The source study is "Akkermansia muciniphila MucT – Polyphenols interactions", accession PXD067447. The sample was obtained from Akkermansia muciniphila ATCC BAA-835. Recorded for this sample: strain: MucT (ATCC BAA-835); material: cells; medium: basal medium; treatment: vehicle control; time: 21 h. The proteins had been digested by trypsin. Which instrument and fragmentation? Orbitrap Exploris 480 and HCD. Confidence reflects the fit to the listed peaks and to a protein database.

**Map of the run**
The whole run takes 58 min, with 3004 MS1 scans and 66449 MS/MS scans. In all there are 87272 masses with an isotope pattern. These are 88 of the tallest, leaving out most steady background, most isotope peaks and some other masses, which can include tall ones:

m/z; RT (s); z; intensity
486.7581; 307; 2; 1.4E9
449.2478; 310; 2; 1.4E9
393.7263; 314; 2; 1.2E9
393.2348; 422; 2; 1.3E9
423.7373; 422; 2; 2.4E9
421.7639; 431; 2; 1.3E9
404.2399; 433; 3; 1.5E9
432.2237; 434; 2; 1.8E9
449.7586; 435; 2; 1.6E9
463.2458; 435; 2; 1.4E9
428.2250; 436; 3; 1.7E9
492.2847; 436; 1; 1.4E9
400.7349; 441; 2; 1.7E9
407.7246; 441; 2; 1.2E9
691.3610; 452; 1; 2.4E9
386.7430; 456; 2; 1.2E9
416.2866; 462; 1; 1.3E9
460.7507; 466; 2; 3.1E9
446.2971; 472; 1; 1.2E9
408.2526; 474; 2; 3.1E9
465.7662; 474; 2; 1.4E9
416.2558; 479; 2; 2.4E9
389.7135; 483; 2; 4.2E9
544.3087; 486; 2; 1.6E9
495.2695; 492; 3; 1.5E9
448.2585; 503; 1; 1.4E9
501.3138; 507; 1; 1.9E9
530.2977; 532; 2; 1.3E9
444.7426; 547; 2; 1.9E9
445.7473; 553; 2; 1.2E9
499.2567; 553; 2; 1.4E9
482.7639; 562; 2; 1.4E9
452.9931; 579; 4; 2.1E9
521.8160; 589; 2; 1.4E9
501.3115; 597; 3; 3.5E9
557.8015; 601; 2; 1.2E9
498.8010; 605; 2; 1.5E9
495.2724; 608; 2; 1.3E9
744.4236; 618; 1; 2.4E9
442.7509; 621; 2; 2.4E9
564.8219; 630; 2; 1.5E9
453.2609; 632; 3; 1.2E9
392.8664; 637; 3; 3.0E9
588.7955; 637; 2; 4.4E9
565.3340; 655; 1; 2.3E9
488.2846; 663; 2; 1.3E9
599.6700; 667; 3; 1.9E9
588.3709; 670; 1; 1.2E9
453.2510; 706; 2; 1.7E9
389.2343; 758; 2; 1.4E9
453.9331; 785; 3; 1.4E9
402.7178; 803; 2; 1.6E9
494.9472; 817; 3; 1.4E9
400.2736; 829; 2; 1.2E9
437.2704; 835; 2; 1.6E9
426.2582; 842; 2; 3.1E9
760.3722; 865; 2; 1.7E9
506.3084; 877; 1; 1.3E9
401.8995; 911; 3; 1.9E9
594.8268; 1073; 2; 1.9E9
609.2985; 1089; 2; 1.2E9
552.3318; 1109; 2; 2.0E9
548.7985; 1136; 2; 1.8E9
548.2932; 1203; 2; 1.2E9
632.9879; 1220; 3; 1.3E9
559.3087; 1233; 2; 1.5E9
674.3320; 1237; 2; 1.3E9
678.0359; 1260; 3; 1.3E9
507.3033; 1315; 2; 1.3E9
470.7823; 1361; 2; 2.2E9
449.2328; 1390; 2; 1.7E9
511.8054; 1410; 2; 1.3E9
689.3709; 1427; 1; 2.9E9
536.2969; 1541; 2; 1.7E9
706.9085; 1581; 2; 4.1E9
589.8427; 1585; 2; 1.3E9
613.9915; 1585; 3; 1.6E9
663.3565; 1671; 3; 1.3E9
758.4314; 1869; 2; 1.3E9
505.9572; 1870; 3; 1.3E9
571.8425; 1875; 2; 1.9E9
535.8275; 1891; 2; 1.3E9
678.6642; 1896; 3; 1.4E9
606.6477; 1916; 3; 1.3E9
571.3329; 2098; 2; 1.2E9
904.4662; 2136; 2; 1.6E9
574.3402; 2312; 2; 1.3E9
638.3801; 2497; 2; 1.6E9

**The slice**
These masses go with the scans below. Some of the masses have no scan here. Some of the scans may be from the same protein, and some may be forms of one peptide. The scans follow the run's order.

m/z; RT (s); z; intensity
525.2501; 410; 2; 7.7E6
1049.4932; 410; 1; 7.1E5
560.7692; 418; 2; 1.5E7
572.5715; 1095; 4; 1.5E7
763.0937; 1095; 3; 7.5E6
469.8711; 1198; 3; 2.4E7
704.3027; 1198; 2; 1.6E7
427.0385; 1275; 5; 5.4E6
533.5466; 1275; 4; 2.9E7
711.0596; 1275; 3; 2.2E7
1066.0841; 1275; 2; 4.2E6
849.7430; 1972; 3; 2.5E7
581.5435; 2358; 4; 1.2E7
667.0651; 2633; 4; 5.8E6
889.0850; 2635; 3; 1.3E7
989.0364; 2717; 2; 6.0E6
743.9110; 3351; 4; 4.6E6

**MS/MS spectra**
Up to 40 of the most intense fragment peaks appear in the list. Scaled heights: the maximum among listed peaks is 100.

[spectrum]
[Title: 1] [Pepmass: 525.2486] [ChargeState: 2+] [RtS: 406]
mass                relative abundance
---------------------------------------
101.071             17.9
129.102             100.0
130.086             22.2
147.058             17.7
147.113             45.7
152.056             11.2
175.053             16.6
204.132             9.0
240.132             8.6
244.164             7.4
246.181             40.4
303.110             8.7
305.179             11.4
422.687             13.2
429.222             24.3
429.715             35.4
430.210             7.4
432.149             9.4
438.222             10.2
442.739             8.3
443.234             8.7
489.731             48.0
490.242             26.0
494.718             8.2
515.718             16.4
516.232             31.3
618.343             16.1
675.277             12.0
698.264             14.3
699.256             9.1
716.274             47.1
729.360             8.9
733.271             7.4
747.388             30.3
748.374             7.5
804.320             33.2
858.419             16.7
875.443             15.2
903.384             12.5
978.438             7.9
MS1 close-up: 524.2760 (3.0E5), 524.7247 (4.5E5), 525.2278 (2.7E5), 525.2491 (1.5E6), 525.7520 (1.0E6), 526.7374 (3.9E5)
Fragment matches:
y1 +K 147.113
y2 +V 246.181
y4 +DE 490.242
y5 +K 618.343
y6 +E 747.388
y7 +Q 875.443
y7^2 438.222
y8 +C 978.438
y8^2 489.731
b2 +AC 175.053
b3 +Q 303.110
b4 +E 432.149
b6 +KD 675.277
b7 +E 804.320
b8 +V 903.384
y1-18 129.102
y1-17 130.086
y7-17 858.419
y7-18^2 429.222
y7-17^2 429.715
a2 147.058
Imm-Q 101.071
Top candidate: ACQEKDEVK - very strong, 99%

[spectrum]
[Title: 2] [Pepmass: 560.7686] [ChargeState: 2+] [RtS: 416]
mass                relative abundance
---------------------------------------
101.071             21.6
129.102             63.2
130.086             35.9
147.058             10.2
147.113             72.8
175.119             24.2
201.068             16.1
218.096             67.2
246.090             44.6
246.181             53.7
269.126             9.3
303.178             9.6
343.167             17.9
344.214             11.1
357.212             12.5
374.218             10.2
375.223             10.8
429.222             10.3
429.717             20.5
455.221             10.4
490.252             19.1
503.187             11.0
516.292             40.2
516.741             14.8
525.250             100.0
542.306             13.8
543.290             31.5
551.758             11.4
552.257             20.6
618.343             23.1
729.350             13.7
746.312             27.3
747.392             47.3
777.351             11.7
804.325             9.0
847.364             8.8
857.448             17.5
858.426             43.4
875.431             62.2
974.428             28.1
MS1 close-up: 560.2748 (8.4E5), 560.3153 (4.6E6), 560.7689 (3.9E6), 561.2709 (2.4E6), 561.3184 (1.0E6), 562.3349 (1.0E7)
Compared with scan 1, this peptide measures about 71.04 Da heavier. Recurring here: scan 1's y1, y2, y4, y5 and y6. Shifted by that mass, divided by the ion's charge: scan 1's b2 to 246.090, b4 to 503.187, b6 to 746.312, b8 to 974.428, y8^2 to 525.250.
Fragment matches:
y1 +K 147.113
y2 +V 246.181
y3 +E 375.223
y4 +D 490.252
y5 +K 618.343
y6 +E 747.392
y8^2 +C[Propionamide]Q 525.250
b2 +AC[Propionamide] 246.090
b4 +QE 503.187
b6 +KD 746.312
b8 +EV 974.428
y1-18 129.102
y1-17 130.086
y3-18 357.212
y7-17 858.426
y7-18^2 429.222
y7-17^2 429.717
y8-17^2 516.741
a2 218.096
parent-18^2 551.758
parent-17^2 552.257
Imm-Q 101.071
Top candidate: AC[Propionamide]QEKDEVK - strong, 90%

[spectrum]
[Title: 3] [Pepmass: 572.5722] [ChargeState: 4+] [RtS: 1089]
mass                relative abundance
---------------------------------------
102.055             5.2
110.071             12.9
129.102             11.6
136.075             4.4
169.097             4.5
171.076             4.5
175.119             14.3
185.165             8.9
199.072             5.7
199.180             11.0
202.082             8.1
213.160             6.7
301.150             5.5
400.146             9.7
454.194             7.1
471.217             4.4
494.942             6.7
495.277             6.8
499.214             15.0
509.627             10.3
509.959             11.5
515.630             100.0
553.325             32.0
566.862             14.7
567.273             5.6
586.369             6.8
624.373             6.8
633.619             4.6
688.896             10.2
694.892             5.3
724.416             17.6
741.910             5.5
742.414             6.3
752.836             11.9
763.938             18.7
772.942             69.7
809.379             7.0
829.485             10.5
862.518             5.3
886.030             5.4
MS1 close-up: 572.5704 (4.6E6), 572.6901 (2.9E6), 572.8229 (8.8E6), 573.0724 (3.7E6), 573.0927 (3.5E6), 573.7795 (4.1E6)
Fragment matches:
y1 +R 175.119
y9^2 566.862
y10^2 +D 624.373
y11^2 +E 688.896
y12^2 +A 724.416
y13^2 +P 772.942
y13^3 515.630
y14^2 +L 829.485
y14^3 553.325
y15^2 +I 886.030
y13-18^2 763.938
b2-18 199.072
b4-18 400.146
b5-18 499.214
a1 102.055
int. PA 169.097
int. VI-28 185.165
int. SN 202.082
int. VI 213.160
int. SNV 301.150
Imm-H 110.071
Top candidate: ESSNVILPAEDGKLRPHLRR - strong, 90%

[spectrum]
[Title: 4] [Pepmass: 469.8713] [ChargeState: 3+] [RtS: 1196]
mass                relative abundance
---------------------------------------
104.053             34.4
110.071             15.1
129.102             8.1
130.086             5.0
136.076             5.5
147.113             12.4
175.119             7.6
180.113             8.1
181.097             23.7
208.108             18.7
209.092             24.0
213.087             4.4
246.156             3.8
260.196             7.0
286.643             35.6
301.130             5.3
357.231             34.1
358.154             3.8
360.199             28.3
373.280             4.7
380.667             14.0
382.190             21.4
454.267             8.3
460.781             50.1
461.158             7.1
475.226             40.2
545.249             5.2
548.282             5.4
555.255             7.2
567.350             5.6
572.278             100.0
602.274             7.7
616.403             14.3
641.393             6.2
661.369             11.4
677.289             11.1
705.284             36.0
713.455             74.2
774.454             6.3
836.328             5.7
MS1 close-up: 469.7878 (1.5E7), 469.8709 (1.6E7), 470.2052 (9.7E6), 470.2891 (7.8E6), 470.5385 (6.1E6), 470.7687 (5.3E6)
Fragment matches:
y1 +R 175.119
y2 +A 246.156
y3 +N 360.199
y4 +D 475.226
y5 +P 572.278
y5^2 286.643
b3 +MLH 382.190
b4 +Y 545.249
b5 +G 602.274
b6 +C 705.284
b7 +M 836.328
y5-17 555.255
a6 677.289
int. PD 213.087
int. HY 301.130
int. HYG 358.154
int. HYGC 461.158
Imm-M 104.053
Imm-H 110.071
Imm-Y 136.076
Top candidate: MLHYGCMPDNAR - very strong, 99%

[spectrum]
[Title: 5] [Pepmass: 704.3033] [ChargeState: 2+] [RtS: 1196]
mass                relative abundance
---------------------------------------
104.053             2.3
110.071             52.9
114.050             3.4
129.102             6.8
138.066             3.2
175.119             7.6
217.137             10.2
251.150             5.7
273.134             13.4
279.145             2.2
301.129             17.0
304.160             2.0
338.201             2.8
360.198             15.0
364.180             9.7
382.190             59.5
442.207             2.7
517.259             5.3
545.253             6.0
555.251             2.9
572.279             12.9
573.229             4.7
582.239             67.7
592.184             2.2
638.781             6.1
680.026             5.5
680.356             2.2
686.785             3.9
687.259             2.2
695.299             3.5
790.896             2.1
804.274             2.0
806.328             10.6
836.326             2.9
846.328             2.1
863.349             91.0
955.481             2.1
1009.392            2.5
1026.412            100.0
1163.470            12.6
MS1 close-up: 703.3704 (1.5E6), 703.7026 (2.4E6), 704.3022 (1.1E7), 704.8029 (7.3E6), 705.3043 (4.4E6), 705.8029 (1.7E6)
The same neutral mass as scan 4, at another charge and at about the same time. The peaks in common include that scan's b3, b4, b7, y1, y3 and y5.
Fragment matches:
y1 +R 175.119
y3 +NA 360.198
y5 +PD 572.279
y7 +CM 806.328
y8 +G 863.349
y9 +Y 1026.412
y10 +H 1163.470
y10^2 582.239
y11^2 +L 638.781
b3 +MLH 382.190
b4 +Y 545.253
b7 +GCM 836.326
y5-17 555.251
y8-17 846.328
y9-17 1009.392
y10-18^2 573.229
b3-18 364.180
a2 217.137
a4 517.259
parent-18^2 695.299
int. LH 251.150
int. HY-28 273.134
int. HY 301.129
Imm-M 104.053
Imm-H 110.071
Top candidate: MLHYGCMPDNAR - very strong, 99%

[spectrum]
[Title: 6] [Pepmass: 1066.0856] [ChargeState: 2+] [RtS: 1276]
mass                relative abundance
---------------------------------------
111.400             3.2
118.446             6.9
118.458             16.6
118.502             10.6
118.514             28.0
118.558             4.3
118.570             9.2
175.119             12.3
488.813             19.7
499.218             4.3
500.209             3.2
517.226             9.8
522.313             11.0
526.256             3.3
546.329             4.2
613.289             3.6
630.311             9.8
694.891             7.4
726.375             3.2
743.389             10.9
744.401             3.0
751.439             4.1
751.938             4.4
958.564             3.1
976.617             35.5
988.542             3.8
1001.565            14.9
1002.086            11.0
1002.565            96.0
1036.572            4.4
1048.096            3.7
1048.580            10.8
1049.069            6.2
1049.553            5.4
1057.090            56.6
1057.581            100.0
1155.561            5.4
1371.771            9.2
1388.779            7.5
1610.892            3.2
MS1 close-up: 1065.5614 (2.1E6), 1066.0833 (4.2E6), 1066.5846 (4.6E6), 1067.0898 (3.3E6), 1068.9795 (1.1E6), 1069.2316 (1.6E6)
Relative to scan 3, the neutral mass is about 156.10 Da lighter. Shared peaks include scan 3's y1. Shifted by that mass, divided by the ion's charge: that scan's y10^2 to 546.329 (y9^2 here), y13^2 to 694.891 (y12^2 here), y14^2 to 751.439 (y13^2 here).
Fragment matches:
y1 +R 175.119
y4 +PHL 522.313
y8 976.617
y9^2 +D 546.329
y12 +PAE 1388.779
y12^2 694.891
y13^2 +L 751.439
y18^2 1001.565
b5 517.226
b6 +I 630.311
b7 +L 743.389
b11 1155.561
y12-17 1371.771
b5-18 499.218
b5-17 500.209
b6-17 613.289
b7-17 726.375
parent-18^2 1057.090
parent-17^2 1057.581
y13^2 isotope 751.938
Top candidate: ESSNVILPAEDGKLRPHLR - strong, 90%

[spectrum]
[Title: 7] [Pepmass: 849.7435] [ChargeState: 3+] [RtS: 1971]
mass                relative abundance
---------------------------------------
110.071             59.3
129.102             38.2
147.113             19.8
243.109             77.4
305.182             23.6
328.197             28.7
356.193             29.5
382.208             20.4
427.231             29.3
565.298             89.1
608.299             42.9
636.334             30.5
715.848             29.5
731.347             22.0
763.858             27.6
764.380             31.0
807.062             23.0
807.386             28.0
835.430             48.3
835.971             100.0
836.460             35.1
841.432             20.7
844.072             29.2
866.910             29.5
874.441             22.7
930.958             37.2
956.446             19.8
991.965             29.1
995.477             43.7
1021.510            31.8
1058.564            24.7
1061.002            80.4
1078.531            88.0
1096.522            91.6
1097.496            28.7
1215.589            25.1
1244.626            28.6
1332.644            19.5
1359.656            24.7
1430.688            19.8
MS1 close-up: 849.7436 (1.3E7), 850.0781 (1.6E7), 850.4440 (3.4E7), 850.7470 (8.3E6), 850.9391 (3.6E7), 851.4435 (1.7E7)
Fragment matches:
y1 +K 147.113
y3 +GT 305.182
y5 +PY 565.298
y6 +A 636.334
y8 +AQ 835.430
y9 +W 1021.510
y10 +G 1078.531
y11 +H 1215.589
y11^2 608.299
y16^2 866.910
y17^2 +K 930.958
y18^2 +E 995.477
y19^2 +M 1061.002
y20^2 +A 1096.522
b3 +GAN 243.109
b4 +L 356.193
b5 +A 427.231
b15^2 763.858
b18^2 +WAQ 956.446
b19^2 +A 991.965
y1-18 129.102
a4 328.197
parent-17^3 844.072
Imm-H 110.071
Top candidate: GANLAMEKVEASMHGWAQAPYGTK - very strong, 99%
Further peaks fit a co-eluting peptide: LGVADGEALEHSFLNK (2+), giving y7 874.441, y9 1058.564, y11 1244.626, y12 1359.656, y13 1430.688

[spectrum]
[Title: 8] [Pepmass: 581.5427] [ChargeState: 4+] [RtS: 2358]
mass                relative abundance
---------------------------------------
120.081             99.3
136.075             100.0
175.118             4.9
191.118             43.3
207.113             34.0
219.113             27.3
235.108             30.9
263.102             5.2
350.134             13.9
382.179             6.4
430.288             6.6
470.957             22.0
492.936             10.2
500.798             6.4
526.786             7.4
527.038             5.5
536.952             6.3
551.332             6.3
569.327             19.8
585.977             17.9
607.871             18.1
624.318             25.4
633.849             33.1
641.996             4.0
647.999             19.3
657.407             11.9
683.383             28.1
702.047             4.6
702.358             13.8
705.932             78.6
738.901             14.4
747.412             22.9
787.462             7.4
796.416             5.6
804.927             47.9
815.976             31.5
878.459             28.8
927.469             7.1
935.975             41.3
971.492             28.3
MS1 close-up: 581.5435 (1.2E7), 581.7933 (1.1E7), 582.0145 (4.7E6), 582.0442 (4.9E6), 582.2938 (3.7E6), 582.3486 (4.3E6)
Fragment matches:
y1 +R 175.118
y3 +RV 430.288
y9^2 500.798
y10^2 +H 569.327
y11^2 +E 633.849
y12^2 +V 683.383
y13^2 +Q 747.412
y14^2 +D 804.927
y14^3 536.952
y15^2 +F 878.459
y15^3 585.977
y16^2 +D 935.975
y16^3 624.318
y17^2 +A 971.492
y17^3 647.999
y18^3 +Y 702.358
b2 +FA 219.113
b3 +Y 382.179
y13-17^2 738.901
y14-17^2 796.416
y16-17^2 927.469
a2 191.118
int. AY-28 207.113
int. AY 235.108
int. DF 263.102
int. YAD 350.134
Imm-F 120.081
Imm-Y 136.075
Top candidate: FAYADFDQVEHALVTADRVR - very strong, 99%

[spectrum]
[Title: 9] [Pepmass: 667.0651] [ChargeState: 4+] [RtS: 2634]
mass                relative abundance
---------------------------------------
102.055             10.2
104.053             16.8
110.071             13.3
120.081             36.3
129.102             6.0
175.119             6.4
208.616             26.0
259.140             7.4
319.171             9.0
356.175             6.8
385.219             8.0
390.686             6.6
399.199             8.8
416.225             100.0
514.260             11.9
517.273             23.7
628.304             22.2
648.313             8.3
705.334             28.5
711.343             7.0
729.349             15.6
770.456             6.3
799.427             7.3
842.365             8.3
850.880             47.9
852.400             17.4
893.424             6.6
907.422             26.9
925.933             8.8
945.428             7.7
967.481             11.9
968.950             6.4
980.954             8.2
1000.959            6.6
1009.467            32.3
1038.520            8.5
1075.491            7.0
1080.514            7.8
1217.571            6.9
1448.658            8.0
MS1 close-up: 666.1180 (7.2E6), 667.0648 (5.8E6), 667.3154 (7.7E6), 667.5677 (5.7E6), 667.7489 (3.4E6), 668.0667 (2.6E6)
Fragment matches:
y1 +R 175.119
y3 +GS 319.171
y4 +P 416.225
y4^2 208.616
y5 +T 517.273
y5^2 259.140
y6 +M 648.313
y7 +G 705.334
y8 +F 852.400
y10 +DL 1080.514
y11 +H 1217.571
y17^2 968.950
b3 +RLD 385.219
b4 +E 514.260
b5 +N 628.304
b6 +T 729.349
b8 +SE 945.428
b12 1448.658
b14^2 +HD 850.880
b15^2 +L 907.422
b16^2 +F 980.954
b17^2 +G 1009.467
y4-17 399.199
b6-18 711.343
b6-18^2 356.175
b14-17^2 842.365
b17-17^2 1000.959
Imm-E 102.055
Imm-M 104.053
Imm-H 110.071
Imm-F 120.081
Top candidate: RLDENTSEENFLHDLFGMTPGSR - very strong, 99%

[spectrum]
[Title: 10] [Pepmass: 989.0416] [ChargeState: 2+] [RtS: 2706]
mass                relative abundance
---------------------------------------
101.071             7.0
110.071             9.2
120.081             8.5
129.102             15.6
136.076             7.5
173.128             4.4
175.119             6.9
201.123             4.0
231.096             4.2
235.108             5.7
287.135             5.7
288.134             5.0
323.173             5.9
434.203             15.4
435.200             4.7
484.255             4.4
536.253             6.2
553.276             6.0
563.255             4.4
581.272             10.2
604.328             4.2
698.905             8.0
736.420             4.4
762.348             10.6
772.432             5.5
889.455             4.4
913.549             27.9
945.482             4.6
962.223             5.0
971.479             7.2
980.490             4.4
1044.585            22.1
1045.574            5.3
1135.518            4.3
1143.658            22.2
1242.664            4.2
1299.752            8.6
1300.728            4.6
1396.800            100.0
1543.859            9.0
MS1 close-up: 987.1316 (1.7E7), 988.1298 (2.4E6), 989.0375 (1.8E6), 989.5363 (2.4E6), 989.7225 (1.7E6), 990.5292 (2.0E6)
Fragment matches:
y1 +R 175.119
y8 913.549
y9 +M 1044.585
y10 +V 1143.658
y12 +GV 1299.752
y13 +P 1396.800
y13^2 698.905
y14 +F 1543.859
y14^2 772.432
b2 +FS 235.108
b4 +AQ 434.203
b5 +F 581.272
b3-18 288.134
b5-18 563.255
a5 553.276
int. SAQ 287.135
int. PGVVM 484.255
Imm-Q 101.071
Imm-F 120.081
Top candidate: FSAQFPGVVMPVITSQLR - strong, 90%

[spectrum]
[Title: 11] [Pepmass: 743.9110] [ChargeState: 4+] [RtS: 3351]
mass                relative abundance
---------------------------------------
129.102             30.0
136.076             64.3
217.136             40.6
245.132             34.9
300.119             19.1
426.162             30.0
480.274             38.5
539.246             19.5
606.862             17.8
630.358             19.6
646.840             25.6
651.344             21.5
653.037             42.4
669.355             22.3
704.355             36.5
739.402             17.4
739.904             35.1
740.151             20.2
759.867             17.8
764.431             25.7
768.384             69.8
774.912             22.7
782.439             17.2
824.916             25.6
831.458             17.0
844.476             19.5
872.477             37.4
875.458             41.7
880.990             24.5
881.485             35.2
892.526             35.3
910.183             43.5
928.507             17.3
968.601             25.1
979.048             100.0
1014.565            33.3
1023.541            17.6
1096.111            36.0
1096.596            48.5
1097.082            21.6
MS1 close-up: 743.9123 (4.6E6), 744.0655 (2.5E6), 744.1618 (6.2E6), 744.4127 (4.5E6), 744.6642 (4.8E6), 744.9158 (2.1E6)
Fragment matches:
y8 892.526
y13^2 774.912
y14^2 +L 831.458
y15^2 +V 880.990
y17^2 +PV 979.048
y17^3 653.037
y18^2 +A 1014.565
y19^2 +Y 1096.111
b7 669.355
b8 +L 782.439
y15-17^2 872.477
b5-17 426.162
b6-17 539.246
b7-18 651.344
b8-18 764.431
parent-18^4 739.402
Imm-Y 136.076
y15^2 isotope 881.485
Top candidate: QAADGLLLYAPVVLKEDFHSAIAYLVR - strong, 90%

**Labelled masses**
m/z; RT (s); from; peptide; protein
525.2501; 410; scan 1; ACQEKDEVK; L-glutamate gamma-semialdehyde dehydrogenase (B2UPA5)
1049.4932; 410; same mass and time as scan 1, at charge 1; ACQEKDEVK; L-glutamate gamma-semialdehyde dehydrogenase (B2UPA5)
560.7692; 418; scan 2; AC[Propionamide]QEKDEVK; L-glutamate gamma-semialdehyde dehydrogenase (B2UPA5)
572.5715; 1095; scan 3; ESSNVILPAEDGKLRPHLRR; L-glutamate gamma-semialdehyde dehydrogenase (B2UPA5)
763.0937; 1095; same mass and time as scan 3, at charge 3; ESSNVILPAEDGKLRPHLRR; L-glutamate gamma-semialdehyde dehydrogenase (B2UPA5)
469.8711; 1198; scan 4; MLHYGCMPDNAR; L-glutamate gamma-semialdehyde dehydrogenase (B2UPA5)
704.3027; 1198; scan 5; MLHYGCMPDNAR; L-glutamate gamma-semialdehyde dehydrogenase (B2UPA5)
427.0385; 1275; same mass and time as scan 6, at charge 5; ESSNVILPAEDGKLRPHLR; L-glutamate gamma-semialdehyde dehydrogenase (B2UPA5)
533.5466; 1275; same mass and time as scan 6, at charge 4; ESSNVILPAEDGKLRPHLR; L-glutamate gamma-semialdehyde dehydrogenase (B2UPA5)
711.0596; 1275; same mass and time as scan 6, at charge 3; ESSNVILPAEDGKLRPHLR; L-glutamate gamma-semialdehyde dehydrogenase (B2UPA5)
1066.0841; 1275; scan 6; ESSNVILPAEDGKLRPHLR; L-glutamate gamma-semialdehyde dehydrogenase (B2UPA5)
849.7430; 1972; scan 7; GANLAMEKVEASMHGWAQAPYGTK; L-glutamate gamma-semialdehyde dehydrogenase (B2UPA5)
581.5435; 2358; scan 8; FAYADFDQVEHALVTADRVR; L-glutamate gamma-semialdehyde dehydrogenase (B2UPA5)
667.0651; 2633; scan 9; RLDENTSEENFLHDLFGMTPGSR; L-glutamate gamma-semialdehyde dehydrogenase (B2UPA5)
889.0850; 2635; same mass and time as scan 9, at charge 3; RLDENTSEENFLHDLFGMTPGSR; L-glutamate gamma-semialdehyde dehydrogenase (B2UPA5)
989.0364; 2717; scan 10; FSAQFPGVVMPVITSQLR; L-glutamate gamma-semialdehyde dehydrogenase (B2UPA5)
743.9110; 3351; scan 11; QAADGLLLYAPVVLKEDFHSAIAYLVR; L-glutamate gamma-semialdehyde dehydrogenase (B2UPA5)

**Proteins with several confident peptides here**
- Scans 1, 2, 3, 4, 5, 6, 7, 8, 9, 10 and 11: 9 peptides of L-glutamate gamma-semialdehyde dehydrogenase (Amuc_2066, B2UPA5). These scans cover residues 113-130, 132-151, 315-338, 348-359, 407-456, 468-476 and 561-580 of its 1193 residues.